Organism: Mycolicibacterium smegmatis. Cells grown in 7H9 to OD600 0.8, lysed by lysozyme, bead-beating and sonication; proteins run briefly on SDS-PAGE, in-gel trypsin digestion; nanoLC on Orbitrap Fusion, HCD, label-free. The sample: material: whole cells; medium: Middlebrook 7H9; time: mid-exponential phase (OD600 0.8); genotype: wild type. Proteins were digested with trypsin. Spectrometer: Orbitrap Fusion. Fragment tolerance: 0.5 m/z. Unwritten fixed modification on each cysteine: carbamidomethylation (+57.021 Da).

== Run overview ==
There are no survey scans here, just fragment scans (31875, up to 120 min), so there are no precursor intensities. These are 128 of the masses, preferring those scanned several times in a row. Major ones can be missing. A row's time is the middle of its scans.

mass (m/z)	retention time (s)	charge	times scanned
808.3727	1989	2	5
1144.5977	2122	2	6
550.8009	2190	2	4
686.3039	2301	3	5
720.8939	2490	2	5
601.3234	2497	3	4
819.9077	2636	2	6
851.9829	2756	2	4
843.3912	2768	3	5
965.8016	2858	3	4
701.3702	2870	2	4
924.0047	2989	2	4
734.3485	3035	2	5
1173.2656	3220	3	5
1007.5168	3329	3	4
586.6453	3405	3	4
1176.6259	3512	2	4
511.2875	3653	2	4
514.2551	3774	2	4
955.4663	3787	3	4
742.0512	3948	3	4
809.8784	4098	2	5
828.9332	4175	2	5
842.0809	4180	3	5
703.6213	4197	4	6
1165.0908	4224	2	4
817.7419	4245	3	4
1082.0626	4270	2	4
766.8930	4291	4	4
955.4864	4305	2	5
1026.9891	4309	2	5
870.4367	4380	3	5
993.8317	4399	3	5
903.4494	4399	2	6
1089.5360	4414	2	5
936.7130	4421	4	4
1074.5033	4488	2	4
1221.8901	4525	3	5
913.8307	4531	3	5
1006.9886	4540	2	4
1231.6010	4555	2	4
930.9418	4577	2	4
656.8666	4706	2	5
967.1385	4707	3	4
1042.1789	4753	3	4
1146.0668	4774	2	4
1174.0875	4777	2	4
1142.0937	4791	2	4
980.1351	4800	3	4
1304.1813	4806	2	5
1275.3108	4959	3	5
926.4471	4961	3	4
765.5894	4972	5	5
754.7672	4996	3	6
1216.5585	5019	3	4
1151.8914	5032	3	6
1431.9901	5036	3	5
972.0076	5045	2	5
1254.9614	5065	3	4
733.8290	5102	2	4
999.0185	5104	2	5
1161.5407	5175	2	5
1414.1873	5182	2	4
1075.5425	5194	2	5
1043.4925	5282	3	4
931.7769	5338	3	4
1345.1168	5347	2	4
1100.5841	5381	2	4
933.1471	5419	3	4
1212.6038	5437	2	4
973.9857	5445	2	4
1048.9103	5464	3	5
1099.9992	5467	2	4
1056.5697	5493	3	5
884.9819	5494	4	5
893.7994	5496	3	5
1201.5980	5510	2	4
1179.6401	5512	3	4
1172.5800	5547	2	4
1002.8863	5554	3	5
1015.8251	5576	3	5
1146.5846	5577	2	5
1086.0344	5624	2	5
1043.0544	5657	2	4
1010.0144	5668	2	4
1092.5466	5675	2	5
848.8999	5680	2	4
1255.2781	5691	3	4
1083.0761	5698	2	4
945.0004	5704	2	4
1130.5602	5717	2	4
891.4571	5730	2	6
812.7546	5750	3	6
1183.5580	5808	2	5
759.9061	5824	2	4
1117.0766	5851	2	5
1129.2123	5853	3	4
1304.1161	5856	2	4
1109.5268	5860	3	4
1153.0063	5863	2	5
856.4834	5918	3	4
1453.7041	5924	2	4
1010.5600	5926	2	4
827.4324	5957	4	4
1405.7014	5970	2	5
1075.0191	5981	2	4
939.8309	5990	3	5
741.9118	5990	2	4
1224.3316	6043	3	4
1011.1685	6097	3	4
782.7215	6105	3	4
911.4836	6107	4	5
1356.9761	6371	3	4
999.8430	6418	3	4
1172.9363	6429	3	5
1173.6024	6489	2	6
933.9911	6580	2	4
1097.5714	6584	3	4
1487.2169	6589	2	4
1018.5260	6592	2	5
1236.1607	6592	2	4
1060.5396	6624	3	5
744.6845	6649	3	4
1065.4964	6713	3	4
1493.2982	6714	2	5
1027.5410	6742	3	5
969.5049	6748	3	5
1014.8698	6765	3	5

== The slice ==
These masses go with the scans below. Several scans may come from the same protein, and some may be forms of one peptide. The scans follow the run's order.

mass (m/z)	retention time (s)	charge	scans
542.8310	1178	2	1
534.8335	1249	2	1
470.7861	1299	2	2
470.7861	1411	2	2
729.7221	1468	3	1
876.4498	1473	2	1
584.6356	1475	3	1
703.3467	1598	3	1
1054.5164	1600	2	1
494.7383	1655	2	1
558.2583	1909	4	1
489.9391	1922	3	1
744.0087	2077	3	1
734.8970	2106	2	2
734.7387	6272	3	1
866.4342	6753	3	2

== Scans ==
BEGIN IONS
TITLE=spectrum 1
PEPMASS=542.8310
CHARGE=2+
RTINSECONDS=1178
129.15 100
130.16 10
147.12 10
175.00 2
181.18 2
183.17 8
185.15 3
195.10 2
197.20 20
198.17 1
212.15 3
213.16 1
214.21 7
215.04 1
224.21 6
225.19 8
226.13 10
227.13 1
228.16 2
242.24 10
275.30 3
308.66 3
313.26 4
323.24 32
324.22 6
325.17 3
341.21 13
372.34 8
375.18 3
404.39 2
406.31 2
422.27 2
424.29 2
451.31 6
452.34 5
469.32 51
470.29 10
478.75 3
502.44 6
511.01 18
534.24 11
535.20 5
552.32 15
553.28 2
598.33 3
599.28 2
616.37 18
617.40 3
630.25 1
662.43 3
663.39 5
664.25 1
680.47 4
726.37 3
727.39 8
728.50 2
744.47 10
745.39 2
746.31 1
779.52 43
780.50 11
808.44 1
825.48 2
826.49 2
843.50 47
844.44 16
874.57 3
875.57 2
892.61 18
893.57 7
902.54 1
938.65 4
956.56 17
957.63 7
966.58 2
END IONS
Peaks accounted for:
  129.15 y1-18
  147.12 y1
  214.21 a2
  224.21 b2-18
  225.19 b2-17
  242.24 b2
  275.30 y2
  313.26 a3
  323.24 b3-18
  341.21 b3
  372.34 y3
  422.27 y7(2+)
  469.32 y4
  470.29 y4 13C
  616.37 y5 or b5
  726.37 y6-18
  727.39 y6-17
  728.50 y6-17 13C
  744.47 y6
  745.39 y6 13C
  826.49 y7-17
  843.50 y7
  844.44 y7 13C
  938.65 b8
  956.56 y8
  957.63 y8 13C
Sequence: KIVQM[+15.9949]PPKK (almost certain)

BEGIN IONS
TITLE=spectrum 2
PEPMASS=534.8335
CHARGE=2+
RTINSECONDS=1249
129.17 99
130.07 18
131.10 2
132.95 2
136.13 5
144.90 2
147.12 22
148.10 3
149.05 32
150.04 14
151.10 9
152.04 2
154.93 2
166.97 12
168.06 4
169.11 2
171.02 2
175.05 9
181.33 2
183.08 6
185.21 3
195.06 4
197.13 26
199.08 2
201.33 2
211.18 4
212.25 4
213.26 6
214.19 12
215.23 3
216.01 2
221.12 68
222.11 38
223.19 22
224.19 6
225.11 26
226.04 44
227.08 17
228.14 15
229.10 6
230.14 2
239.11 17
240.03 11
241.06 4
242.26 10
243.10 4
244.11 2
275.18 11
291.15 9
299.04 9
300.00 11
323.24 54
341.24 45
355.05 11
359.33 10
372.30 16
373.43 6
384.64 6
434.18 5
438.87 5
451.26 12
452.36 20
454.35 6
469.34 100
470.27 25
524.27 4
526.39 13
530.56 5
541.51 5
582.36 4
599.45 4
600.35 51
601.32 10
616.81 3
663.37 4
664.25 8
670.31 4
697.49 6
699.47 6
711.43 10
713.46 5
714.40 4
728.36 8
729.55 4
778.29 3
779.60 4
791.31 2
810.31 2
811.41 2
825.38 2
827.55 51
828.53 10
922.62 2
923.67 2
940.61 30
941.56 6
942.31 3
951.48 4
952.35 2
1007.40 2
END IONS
Against scan 1, this peptide measures about 16.00 Da lighter. Recurring here: that scan's b2, b3, y1, y2, y3 and y4. Moved by the same mass: that scan's b8 to 922.62, y6 to 728.36, y7 to 827.55, y8 to 940.61.
Peaks accounted for:
  129.17 y1-18
  147.12 y1
  214.19 a2
  225.11 b2-17
  242.26 b2
  275.18 y2
  323.24 b3-18
  341.24 b3
  372.30 y3
  452.36 b4-17 or y4-17
  469.34 y4
  470.27 y4 13C
  600.35 y5
  601.32 y5 13C
  697.49 b6
  711.43 y6-17
  728.36 y6
  729.55 y6 13C
  827.55 y7
  828.53 y7 13C
  922.62 b8
  923.67 b8 13C
  940.61 y8
  941.56 y8 13C
Sequence: KIVQMPPKK (almost certain)

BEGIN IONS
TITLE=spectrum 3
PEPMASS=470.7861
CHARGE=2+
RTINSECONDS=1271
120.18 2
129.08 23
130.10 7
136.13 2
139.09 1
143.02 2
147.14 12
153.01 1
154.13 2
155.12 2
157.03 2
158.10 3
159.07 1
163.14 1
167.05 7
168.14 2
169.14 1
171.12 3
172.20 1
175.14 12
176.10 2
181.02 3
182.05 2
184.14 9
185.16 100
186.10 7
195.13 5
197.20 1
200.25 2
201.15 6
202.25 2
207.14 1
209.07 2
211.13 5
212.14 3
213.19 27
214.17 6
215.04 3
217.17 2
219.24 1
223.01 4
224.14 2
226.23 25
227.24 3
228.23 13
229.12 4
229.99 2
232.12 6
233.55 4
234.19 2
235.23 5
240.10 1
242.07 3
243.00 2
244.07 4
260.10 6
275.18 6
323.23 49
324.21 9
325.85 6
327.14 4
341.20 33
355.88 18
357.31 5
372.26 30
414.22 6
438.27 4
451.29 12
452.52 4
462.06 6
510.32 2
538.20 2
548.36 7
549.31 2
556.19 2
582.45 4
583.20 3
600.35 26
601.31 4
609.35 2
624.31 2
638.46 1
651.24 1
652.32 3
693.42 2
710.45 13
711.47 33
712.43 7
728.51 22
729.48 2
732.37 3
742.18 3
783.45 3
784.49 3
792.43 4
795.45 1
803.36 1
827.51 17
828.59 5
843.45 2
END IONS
Relative to scan 2, the neutral mass is about 128.09 Da lighter. Shared peaks include scan 2's y1, y2, y3, y5, y6 and y7. Shifted by that mass: that scan's b3 to 213.19 (b2 here).
Peaks accounted for:
  129.08 y1-18
  147.14 y1
  185.16 a2
  195.13 b2-18
  213.19 b2
  275.18 y2
  323.23 b3-18
  341.20 b3
  372.26 y3
  451.29 y4-18
  600.35 y5
  601.31 y5 13C
  710.45 y6-18
  728.51 y6
  729.48 y6 13C
  827.51 y7
  828.59 y7 13C
Sequence: IVQMPPKK (almost certain)

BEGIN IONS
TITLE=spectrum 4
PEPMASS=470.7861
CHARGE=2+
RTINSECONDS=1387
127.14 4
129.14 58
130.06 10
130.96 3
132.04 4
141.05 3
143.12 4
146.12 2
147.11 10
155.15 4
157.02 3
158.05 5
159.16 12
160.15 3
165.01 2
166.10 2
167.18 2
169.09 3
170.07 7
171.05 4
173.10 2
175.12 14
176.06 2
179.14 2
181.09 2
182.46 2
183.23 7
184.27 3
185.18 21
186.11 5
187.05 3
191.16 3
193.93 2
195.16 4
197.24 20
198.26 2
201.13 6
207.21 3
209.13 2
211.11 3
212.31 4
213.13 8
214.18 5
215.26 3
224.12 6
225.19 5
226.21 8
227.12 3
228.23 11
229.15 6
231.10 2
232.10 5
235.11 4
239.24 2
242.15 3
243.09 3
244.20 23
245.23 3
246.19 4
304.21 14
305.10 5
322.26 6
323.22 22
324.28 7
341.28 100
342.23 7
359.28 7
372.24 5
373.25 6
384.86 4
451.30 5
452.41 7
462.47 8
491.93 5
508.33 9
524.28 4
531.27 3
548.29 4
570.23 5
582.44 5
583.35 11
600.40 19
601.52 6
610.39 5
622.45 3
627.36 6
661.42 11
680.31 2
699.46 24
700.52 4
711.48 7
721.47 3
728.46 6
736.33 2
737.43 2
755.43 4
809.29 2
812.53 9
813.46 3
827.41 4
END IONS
Compared with scan 2, the neutral mass is about 128.09 Da lighter. Shared peaks include that scan's b2 and y1. Shifted by that mass: scan 2's y3 to 244.20 (y2 here), y7 to 699.46 (y6 here), y8 to 812.53 (y7 here).
Peaks accounted for:
  129.14 y1-18
  147.11 y1
  242.15 b2
  244.20 y2
  323.22 y3-18 or b3-18
  341.28 y3 or b3
  583.35 b5-17 or y5-17
  600.40 y5 or b5
  699.46 y6
  700.52 y6 13C
  812.53 y7
  813.46 y7 13C
Sequence: KIVQMPPK (almost certain)

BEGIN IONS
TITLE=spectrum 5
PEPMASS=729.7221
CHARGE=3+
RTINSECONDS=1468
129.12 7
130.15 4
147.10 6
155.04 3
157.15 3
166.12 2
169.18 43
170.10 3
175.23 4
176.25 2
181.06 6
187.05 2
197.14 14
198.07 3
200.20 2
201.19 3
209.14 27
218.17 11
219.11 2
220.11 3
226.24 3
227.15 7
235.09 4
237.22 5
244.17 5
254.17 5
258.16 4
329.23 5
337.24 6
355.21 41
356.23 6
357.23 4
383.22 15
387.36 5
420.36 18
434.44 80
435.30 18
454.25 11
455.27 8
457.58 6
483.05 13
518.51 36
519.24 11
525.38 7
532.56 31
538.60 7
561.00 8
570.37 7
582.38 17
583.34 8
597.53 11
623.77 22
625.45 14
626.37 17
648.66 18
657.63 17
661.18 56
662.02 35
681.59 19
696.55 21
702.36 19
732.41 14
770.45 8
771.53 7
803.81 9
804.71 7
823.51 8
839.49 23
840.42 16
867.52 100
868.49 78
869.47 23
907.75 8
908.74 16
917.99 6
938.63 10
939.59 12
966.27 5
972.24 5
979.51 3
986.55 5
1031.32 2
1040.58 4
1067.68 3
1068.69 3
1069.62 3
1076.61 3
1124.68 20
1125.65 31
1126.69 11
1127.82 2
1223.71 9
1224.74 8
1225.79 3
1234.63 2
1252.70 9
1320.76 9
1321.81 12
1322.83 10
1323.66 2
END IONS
Peaks accounted for:
  147.10 y1
  200.20 y2-18
  201.19 y2-17
  218.17 y2
  258.16 b2
  337.24 y3-18
  355.21 y3
  356.23 y3 13C
  434.44 b7(2+) or y8(2+)
  454.25 y4
  483.05 b8(2+)
  532.56 b9(2+)
  561.00 b10(2+)
  582.38 y5
  583.34 y5 13C
  625.45 b11(2+)
  657.63 b18(3+)
  661.18 y13(2+) or b12(2+)
  696.55 b13(2+)
  702.36 a6
  803.81 b15(2+)
  839.49 a7
  867.52 y8
  938.63 y9
  1067.68 y10
  1124.68 y11
  1223.71 y12
  1224.74 y12 13C
  1320.76 y13 or b12
Sequence: RTEETLHPVGEAAVDKVHAK (almost certain)

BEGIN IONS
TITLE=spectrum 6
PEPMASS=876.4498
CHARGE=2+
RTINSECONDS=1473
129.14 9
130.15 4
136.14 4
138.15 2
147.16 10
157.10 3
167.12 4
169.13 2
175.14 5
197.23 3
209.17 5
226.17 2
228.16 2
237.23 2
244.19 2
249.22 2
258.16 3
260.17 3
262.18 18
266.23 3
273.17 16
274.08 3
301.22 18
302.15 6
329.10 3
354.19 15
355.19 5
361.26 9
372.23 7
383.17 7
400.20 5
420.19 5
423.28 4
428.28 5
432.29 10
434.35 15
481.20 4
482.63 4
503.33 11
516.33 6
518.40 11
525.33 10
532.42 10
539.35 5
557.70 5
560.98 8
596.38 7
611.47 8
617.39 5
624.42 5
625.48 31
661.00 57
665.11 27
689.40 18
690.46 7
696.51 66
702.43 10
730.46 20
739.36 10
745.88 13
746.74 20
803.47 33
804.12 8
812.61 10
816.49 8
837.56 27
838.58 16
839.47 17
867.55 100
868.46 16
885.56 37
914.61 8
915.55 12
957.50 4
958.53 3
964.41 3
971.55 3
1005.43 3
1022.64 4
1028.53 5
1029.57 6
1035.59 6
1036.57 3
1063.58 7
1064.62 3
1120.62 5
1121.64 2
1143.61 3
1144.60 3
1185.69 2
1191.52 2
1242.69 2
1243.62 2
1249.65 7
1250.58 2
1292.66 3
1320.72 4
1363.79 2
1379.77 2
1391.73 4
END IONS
Compared with scan 5, this peptide measures about 435.26 Da lighter. The peaks in common include scan 5's b2, b9(2+), b10(2+), b11(2+), b13(2+), b15(2+) and y1. Moved by the same mass: that scan's y8 to 432.29 (y4 here), y9 to 503.33 (y5 here), y11 to 689.40 (y7 here).
Peaks accounted for:
  129.14 a1 or y1-18
  147.16 y1
  244.19 y2-18
  258.16 b2
  262.18 y2
  361.26 y3
  432.29 y4
  503.33 y5
  516.33 b4
  532.42 b9(2+)
  560.98 b10(2+)
  617.39 b5
  625.48 b11(2+)
  661.00 b12(2+)
  689.40 y7
  690.46 y7 13C
  696.51 b13(2+)
  702.43 a6
  730.46 b6
  745.88 b14(2+)
  803.47 b15(2+)
  839.47 a7
  885.56 y9
  964.41 b8
  1022.64 y10
  1035.59 a9
  1063.58 b9
  1064.62 b9 13C
  1120.62 b10
  1121.64 b10 13C
  1249.65 b11
  1250.58 b11 13C
  1292.66 a12
  1320.72 b12
  1363.79 a13
  1391.73 b13
Sequence: RTEETLHPVGEAAVDK (almost certain)

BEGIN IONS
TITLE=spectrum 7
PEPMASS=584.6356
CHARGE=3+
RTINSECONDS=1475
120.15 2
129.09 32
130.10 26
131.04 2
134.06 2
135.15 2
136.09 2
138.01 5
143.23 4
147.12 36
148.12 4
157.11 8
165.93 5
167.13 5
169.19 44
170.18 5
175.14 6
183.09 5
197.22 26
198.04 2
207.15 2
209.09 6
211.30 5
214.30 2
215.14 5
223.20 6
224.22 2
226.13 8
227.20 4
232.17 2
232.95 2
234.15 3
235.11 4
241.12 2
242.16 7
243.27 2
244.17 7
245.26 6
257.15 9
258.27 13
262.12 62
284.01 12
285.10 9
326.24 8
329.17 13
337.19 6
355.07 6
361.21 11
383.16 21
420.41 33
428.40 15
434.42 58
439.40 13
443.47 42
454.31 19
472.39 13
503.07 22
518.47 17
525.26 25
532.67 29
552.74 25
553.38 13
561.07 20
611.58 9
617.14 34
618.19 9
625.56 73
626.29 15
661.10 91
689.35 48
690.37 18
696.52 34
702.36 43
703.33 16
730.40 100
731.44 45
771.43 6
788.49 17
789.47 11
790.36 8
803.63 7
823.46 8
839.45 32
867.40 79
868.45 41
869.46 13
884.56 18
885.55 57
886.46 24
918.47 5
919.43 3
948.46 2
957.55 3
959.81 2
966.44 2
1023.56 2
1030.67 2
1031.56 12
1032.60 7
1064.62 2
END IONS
Same neutral mass as scan 6, at another charge and at about the same time. The peaks in common include that scan's b12(2+), b13(2+), b15(2+), y1, y2, y3, y7 and y9.
Peaks accounted for:
  129.09 a1 or y1-18
  147.12 y1
  244.17 y2-18
  258.27 b2
  262.12 y2
  361.21 y3
  434.42 b7(2+)
  443.47 y9(2+)
  532.67 y15(3+) or b9(2+)
  561.07 b10(2+)
  625.56 b11(2+)
  661.10 b12(2+)
  689.35 y7
  690.37 y7 13C
  696.52 b13(2+)
  730.40 b6
  731.44 b6 13C
  771.43 y8-17
  788.49 y8
  789.47 y8 13C
  803.63 b15(2+)
  867.40 b7
  868.45 b7 13C
  885.55 y9
  886.46 y9 13C
Sequence: RTEETLHPVGEAAVDK (almost certain)

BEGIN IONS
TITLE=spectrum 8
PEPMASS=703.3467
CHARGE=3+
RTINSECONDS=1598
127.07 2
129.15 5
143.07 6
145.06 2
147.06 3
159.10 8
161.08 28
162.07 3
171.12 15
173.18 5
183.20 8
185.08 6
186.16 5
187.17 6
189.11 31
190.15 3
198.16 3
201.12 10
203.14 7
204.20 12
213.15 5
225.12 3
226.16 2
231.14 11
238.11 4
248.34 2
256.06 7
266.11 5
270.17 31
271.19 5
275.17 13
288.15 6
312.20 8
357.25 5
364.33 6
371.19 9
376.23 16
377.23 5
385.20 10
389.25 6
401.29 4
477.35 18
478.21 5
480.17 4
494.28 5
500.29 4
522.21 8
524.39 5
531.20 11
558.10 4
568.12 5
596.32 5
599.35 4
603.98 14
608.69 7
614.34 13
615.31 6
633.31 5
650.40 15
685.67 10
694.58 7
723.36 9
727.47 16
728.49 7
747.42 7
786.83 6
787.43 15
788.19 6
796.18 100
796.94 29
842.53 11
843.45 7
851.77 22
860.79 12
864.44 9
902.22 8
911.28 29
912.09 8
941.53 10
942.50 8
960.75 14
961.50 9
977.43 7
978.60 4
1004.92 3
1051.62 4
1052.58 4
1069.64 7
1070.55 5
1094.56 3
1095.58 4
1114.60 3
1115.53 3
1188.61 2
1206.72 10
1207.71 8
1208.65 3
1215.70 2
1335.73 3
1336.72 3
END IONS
Peaks accounted for:
  129.15 y1-18
  147.06 y1
  161.08 a2
  171.12 b2-18
  187.17 y2-17
  189.11 b2
  204.20 y2
  270.17 b3-18
  275.17 y3
  288.15 b3
  371.19 b4-18
  376.23 y4
  377.23 y4 13C
  389.25 b4
  477.35 y5
  478.21 y5 13C
  500.29 b5-18
  531.20 y15(3+)
  596.32 y6-18
  603.98 y11(2+)
  614.34 y6
  727.47 y7
  728.49 y7 13C
  747.42 y14(2+)
  796.18 y15(2+)
  842.53 y8
  843.45 y8 13C
  860.79 y16(2+)
  911.28 y17(2+)
  941.53 y9
  960.75 y18(2+)
  1051.62 y10-18
  1069.64 y10
  1070.55 y10 13C
  1188.61 y11-18
  1206.72 y11
  1207.71 y11 13C
  1335.73 y12
  1336.72 y12 13C
Sequence: TSVTEPSAEHQVDIHTTAGK (almost certain)

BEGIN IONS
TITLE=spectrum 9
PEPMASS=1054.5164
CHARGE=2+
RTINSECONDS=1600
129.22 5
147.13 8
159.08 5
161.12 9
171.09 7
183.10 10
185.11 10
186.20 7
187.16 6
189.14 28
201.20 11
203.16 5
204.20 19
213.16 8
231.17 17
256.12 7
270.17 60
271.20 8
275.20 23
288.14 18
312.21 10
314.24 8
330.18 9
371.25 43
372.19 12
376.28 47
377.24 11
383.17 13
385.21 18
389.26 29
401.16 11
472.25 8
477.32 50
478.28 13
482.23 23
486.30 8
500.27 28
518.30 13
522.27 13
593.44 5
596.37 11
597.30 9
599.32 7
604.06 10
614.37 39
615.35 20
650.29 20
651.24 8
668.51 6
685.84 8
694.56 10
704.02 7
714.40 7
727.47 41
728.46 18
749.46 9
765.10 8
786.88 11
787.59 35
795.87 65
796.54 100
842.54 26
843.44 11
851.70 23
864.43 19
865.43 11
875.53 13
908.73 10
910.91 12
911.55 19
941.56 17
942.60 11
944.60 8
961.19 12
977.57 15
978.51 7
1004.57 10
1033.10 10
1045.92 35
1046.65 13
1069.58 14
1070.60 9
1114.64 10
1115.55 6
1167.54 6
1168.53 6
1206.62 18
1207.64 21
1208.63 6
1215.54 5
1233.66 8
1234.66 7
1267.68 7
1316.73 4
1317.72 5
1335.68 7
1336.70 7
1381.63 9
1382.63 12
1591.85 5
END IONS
Same neutral mass as scan 8, at another charge and at about the same time. Recurring here: scan 8's y8, y9, y10, y11, y11(2+), y12, y15(2+) and y17(2+).
Peaks accounted for:
  129.22 y1-18
  147.13 y1
  161.12 a2
  171.09 b2-18
  189.14 b2
  204.20 y2
  270.17 b3-18
  275.20 y3
  288.14 b3
  371.25 b4-18
  372.19 b4-18 13C
  376.28 y4
  377.24 y4 13C
  389.26 b4
  477.32 y5
  478.28 y5 13C
  500.27 b5-18
  518.30 b5
  596.37 y6-18
  604.06 y11(2+)
  614.37 y6
  615.35 b6
  668.51 y12(2+)
  704.02 y13(2+)
  727.47 y7
  728.46 y7 13C
  795.87 y15(2+)
  842.54 y8
  843.44 y8 13C
  910.91 y17(2+)
  941.56 y9
  942.60 y9 13C
  1045.92 prec-18(2+)
  1069.58 y10
  1070.60 y10 13C
  1167.54 b11
  1168.53 b11 13C
  1206.62 y11
  1317.72 y12-18
  1335.68 y12
  1336.70 y12 13C
  1381.63 b13
Sequence: TSVTEPSAEHQVDIHTTAGK (almost certain)

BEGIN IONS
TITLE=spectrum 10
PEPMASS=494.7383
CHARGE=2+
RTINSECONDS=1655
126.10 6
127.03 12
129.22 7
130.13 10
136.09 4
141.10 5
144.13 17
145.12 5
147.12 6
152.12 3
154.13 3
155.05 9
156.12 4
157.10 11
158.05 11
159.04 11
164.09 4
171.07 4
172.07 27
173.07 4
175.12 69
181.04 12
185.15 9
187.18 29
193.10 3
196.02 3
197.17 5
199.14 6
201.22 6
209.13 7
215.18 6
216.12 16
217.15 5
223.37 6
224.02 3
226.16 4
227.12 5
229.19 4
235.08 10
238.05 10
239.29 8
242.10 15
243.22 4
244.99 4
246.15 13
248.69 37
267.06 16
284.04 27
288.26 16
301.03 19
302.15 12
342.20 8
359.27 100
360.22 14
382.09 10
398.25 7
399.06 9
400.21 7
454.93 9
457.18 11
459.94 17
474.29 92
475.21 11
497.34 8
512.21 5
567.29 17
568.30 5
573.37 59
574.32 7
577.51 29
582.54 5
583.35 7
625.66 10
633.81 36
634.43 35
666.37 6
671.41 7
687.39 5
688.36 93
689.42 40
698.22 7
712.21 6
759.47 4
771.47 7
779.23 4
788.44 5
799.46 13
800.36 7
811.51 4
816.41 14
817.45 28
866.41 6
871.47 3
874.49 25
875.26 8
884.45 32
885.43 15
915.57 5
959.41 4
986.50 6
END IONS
Peaks accounted for:
  144.13 a2
  154.13 b2-18
  155.05 b2-17
  157.10 y1-18
  172.07 b2
  175.12 y1
  284.04 b3-17
  288.26 y2
  301.03 b3
  342.20 y3-17
  359.27 y3
  360.22 y3 13C
  398.25 b4-18
  399.06 b4-17
  474.29 y4
  475.21 y4 13C
  573.37 y5
  574.32 y5 13C
  671.41 y6-17
  688.36 y6
  689.42 y6 13C
  799.46 y7-18
  817.45 y7
  874.49 y8
Sequence: NGEDVDALR (almost certain)

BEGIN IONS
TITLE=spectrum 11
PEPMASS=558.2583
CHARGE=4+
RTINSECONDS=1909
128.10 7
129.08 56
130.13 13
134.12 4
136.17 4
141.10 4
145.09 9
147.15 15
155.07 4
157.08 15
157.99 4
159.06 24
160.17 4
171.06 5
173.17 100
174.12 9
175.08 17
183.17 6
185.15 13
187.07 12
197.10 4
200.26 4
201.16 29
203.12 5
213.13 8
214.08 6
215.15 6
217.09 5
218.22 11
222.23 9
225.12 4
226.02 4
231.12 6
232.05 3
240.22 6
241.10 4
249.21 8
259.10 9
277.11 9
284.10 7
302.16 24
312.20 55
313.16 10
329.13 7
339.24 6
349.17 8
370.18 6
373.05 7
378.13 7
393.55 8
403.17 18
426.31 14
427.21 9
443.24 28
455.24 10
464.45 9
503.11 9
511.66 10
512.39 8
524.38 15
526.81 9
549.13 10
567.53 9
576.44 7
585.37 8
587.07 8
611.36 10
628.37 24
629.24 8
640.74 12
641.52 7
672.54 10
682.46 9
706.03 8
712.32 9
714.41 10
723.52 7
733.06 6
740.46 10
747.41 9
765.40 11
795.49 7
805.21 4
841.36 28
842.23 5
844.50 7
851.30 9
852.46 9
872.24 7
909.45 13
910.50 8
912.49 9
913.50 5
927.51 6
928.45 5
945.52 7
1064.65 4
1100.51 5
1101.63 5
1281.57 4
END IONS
Peaks accounted for:
  129.08 y1-18
  147.15 y1
  173.17 a2
  175.08 y3(2+)
  183.17 b2-18
  200.26 y2-18
  201.16 b2
  218.22 y2
  284.10 b3-18
  302.16 b3
  349.17 y3
  455.24 y9(2+)
  511.66 y10(2+)
  576.44 y11(2+)
  585.37 b6-18
  640.74 y12(2+)
  714.41 y13(2+)
  795.49 y7
  852.46 y8
  909.45 y9
  910.50 y9 13C
Sequence: TVTGEDVTM[+15.9949]EELGGAHTHMAK (almost certain)

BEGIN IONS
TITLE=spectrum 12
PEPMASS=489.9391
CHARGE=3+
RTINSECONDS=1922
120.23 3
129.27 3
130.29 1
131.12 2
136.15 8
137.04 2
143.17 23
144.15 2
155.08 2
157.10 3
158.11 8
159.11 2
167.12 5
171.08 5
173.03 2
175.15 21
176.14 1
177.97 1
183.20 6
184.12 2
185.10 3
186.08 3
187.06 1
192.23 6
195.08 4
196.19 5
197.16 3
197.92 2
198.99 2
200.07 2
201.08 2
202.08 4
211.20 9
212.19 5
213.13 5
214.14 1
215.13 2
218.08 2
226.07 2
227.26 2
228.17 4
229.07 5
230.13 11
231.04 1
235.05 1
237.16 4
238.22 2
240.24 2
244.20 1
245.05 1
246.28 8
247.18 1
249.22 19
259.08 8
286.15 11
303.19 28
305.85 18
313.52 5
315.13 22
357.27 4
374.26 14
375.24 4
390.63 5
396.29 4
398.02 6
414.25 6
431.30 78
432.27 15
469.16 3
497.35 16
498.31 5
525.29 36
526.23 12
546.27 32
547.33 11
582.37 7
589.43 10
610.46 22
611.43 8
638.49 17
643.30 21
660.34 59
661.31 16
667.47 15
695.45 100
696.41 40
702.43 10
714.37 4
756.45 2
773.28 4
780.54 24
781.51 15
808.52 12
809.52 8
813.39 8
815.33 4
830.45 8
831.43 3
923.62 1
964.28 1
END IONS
Peaks accounted for:
  131.12 a2
  157.10 y1-18
  158.11 y1-17 or b3(2+)
  175.15 y1
  228.17 y2-18
  246.28 y2
  286.15 y3-17
  303.19 y3
  315.13 b3
  374.26 y4
  375.24 y4 13C
  414.25 y5-17
  431.30 y5
  432.27 y5 13C
  497.35 a5
  525.29 b5
  526.23 b5 13C
  546.27 y6
  547.33 y6 13C
  610.46 a6
  638.49 b6 or b14-18(2+)
  643.30 y7-17
  660.34 y7
  661.31 y7 13C
  695.45 b7
  696.41 b7 13C
  808.52 b8
  830.45 y9
  831.43 y9 13C
Sequence: TGRPLIGINDGAGAR (almost certain)

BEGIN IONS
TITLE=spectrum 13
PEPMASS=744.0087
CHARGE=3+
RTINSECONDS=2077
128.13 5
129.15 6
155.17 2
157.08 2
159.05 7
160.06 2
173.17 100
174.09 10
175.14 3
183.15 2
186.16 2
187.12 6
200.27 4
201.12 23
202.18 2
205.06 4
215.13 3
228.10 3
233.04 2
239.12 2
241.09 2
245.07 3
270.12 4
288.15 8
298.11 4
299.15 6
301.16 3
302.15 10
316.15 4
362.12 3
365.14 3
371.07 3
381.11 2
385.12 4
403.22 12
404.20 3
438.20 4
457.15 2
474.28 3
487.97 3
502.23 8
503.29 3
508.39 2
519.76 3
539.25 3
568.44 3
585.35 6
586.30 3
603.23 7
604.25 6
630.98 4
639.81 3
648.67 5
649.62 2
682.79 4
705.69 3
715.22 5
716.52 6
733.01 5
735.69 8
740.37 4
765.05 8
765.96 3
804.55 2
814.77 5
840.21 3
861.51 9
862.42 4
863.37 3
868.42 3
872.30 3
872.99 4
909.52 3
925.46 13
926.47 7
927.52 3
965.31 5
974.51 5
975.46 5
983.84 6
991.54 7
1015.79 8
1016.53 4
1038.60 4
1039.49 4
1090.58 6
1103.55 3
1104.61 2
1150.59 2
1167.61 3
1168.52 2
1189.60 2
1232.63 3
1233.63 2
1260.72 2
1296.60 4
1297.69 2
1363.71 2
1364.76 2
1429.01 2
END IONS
Peaks accounted for:
  173.17 a2
  201.12 b2
  302.15 b3
  365.14 y3
  502.23 y4
  503.29 y4 13C
  519.76 y10(2+)
  740.37 y6
  765.05 y14(2+)
  868.42 y8
  925.46 y9
  926.47 y9 13C
  1038.60 y10
  1167.61 y11
  1168.52 y11 13C
  1296.60 y12
  1297.69 y12 13C
Sequence: TVTGEDVTMEELGGAHTHM[+15.9949]AK (almost certain)

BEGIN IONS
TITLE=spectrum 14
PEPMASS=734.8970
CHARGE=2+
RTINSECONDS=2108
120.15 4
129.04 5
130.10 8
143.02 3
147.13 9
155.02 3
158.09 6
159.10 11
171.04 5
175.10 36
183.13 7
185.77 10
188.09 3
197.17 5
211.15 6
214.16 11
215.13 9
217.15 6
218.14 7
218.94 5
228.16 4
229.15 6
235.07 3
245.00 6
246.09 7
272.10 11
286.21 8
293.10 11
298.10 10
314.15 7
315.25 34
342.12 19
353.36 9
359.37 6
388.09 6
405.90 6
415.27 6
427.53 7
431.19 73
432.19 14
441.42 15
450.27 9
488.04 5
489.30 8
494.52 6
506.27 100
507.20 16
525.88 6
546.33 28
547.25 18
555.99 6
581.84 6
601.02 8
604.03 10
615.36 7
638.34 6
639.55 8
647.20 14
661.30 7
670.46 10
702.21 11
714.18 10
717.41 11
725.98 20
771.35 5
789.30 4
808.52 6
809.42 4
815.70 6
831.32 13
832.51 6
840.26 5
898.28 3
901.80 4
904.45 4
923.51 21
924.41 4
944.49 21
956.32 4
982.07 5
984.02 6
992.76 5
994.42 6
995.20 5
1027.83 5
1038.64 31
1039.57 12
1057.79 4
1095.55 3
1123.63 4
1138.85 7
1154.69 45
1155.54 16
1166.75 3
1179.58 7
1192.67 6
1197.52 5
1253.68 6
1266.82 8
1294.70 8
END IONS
Relative to scan 12, the neutral mass is about 0.98 Da heavier. Recurring here: scan 12's b3, b8, y1, y2, y5 and y6.
Peaks accounted for:
  158.09 y1-17
  159.10 b2
  175.10 y1
  228.16 y2-18
  229.15 y2-17
  246.09 y2
  286.21 y3-17
  298.10 b3-17
  315.25 b3
  431.19 y5
  432.19 y5 13C
  546.33 y6
  638.34 b6
  661.30 y7
  725.98 prec-18(2+)
  808.52 b8
  809.42 b8 13C
  831.32 y9
  832.51 y9 13C
  923.51 b9
  924.41 b9 13C
  944.49 y10
  1038.64 b10
  1039.57 b10 13C
  1095.55 b11
  1154.69 y12
  1155.54 y12 13C
  1166.75 b12
  1294.70 b14
Sequence: TGRPLIGIN[+0.9840]DGAGAR (almost certain)

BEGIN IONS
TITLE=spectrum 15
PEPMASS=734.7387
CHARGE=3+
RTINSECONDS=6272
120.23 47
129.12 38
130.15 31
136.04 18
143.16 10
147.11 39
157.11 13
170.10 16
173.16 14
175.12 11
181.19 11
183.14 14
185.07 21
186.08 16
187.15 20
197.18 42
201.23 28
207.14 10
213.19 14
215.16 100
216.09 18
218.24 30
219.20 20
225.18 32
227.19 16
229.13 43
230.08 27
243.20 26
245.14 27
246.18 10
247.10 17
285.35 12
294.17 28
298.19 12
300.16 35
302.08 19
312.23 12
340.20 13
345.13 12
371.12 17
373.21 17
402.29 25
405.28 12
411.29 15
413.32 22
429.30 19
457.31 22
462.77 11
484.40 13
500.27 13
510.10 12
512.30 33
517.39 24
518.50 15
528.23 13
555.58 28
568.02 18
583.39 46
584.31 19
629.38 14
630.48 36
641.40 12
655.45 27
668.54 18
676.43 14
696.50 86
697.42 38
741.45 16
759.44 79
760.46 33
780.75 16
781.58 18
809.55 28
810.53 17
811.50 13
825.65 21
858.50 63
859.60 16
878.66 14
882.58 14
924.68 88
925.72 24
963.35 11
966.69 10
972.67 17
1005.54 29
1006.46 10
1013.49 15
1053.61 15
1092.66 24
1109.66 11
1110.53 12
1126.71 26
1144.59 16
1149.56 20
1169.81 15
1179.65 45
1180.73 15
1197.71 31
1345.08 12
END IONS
Peaks accounted for:
  120.23 Imm-F
  129.12 y1-18
  147.11 y1
  218.24 y2
  402.29 y4
  405.28 b7(2+)
  462.77 b8(2+)
  484.40 a4
  500.27 y5-17
  512.30 b4
  517.39 y5
  583.39 b5
  584.31 b5 13C
  630.48 y6
  696.50 b6
  741.45 y7-18
  759.44 y7
  760.46 y7 13C
  781.58 a7
  809.55 b7
  858.50 y8
  859.60 y8 13C
  924.68 b8
  925.72 b8 13C
  1005.54 y9
  1006.46 y9 13C
  1053.61 b9
  1092.66 y10
  1149.56 y11
  1179.65 b11-18
  1180.73 b11-18 13C
  1197.71 b11
Sequence: ERILALLDEGSFVELDALAK (almost certain)

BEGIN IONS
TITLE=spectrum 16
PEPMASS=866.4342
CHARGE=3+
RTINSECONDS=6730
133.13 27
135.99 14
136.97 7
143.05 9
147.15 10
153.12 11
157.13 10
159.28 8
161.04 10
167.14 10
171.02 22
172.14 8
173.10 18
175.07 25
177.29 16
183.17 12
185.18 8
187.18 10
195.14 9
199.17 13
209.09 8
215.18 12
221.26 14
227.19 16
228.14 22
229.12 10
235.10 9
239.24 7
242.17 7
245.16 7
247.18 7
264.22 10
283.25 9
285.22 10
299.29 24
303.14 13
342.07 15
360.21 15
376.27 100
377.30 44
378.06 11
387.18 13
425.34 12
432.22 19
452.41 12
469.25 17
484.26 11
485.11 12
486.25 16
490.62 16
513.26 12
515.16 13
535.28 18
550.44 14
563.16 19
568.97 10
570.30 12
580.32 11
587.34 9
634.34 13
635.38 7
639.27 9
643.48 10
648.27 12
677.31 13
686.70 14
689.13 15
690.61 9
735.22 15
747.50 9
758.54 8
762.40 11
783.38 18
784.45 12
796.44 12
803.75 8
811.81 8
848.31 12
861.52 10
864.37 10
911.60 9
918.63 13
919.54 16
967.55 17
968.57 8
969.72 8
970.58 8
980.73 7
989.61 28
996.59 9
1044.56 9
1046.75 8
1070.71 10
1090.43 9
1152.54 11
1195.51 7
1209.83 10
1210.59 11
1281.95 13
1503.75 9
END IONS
Peaks accounted for:
  135.99 Imm-Y
  157.13 y1-18
  175.07 y1
  199.17 a2
  227.19 b2
  535.28 y5
  634.34 y6
  635.38 y6 13C
  747.50 y7
  848.31 b7
  861.52 y8
  918.63 y9
  989.61 y10
  1090.43 b9
  1152.54 y11
Sequence: ILDDDEFLEVQAGYAGNIVVGFGR (highly likely)

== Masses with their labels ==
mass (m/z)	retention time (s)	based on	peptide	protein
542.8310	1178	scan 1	KIVQM[+15.9949]PPKK	Propionyl-CoA carboxylase beta chain (A0QTE7)
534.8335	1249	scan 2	KIVQMPPKK	Propionyl-CoA carboxylase beta chain (A0QTE7)
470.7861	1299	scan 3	IVQMPPKK	Propionyl-CoA carboxylase beta chain (A0QTE7)
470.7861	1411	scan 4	KIVQMPPK	Propionyl-CoA carboxylase beta chain (A0QTE7)
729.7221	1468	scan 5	RTEETLHPVGEAAVDKVHAK	Propionyl-CoA carboxylase beta chain (A0QTE7)
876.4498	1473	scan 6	RTEETLHPVGEAAVDK	Propionyl-CoA carboxylase beta chain (A0QTE7)
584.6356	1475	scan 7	RTEETLHPVGEAAVDK	Propionyl-CoA carboxylase beta chain (A0QTE7)
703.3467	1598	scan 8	TSVTEPSAEHQVDIHTTAGK	Propionyl-CoA carboxylase beta chain (A0QTE7)
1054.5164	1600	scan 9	TSVTEPSAEHQVDIHTTAGK	Propionyl-CoA carboxylase beta chain (A0QTE7)
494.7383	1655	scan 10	NGEDVDALR	Propionyl-CoA carboxylase beta chain (A0QTE7)
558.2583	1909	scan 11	TVTGEDVTM[+15.9949]EELGGAHTHMAK	Propionyl-CoA carboxylase beta chain (A0QTE7)
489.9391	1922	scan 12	TGRPLIGINDGAGAR	Propionyl-CoA carboxylase beta chain (A0QTE7)
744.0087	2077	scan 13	TVTGEDVTMEELGGAHTHM[+15.9949]AK	Propionyl-CoA carboxylase beta chain (A0QTE7)
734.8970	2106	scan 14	TGRPLIGIN[+0.9840]DGAGAR	Propionyl-CoA carboxylase beta chain (A0QTE7)
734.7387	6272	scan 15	ERILALLDEGSFVELDALAK	Propionyl-CoA carboxylase beta chain (A0QTE7)
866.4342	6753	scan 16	ILDDDEFLEVQAGYAGNIVVGFGR	Propionyl-CoA carboxylase beta chain (A0QTE7)

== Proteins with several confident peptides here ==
- Scans 1, 2, 3, 4, 5, 6, 7, 8, 9, 10, 11, 12, 13, 14, 15 and 16: 11 peptides of Propionyl-CoA carboxylase beta chain (MSMEG_1813, A0QTE7). These scans cover residues 2-21, 28-47, 54-73, 135-149, 217-237, 314-337, 474-482 and 528-536 of its 542 residues.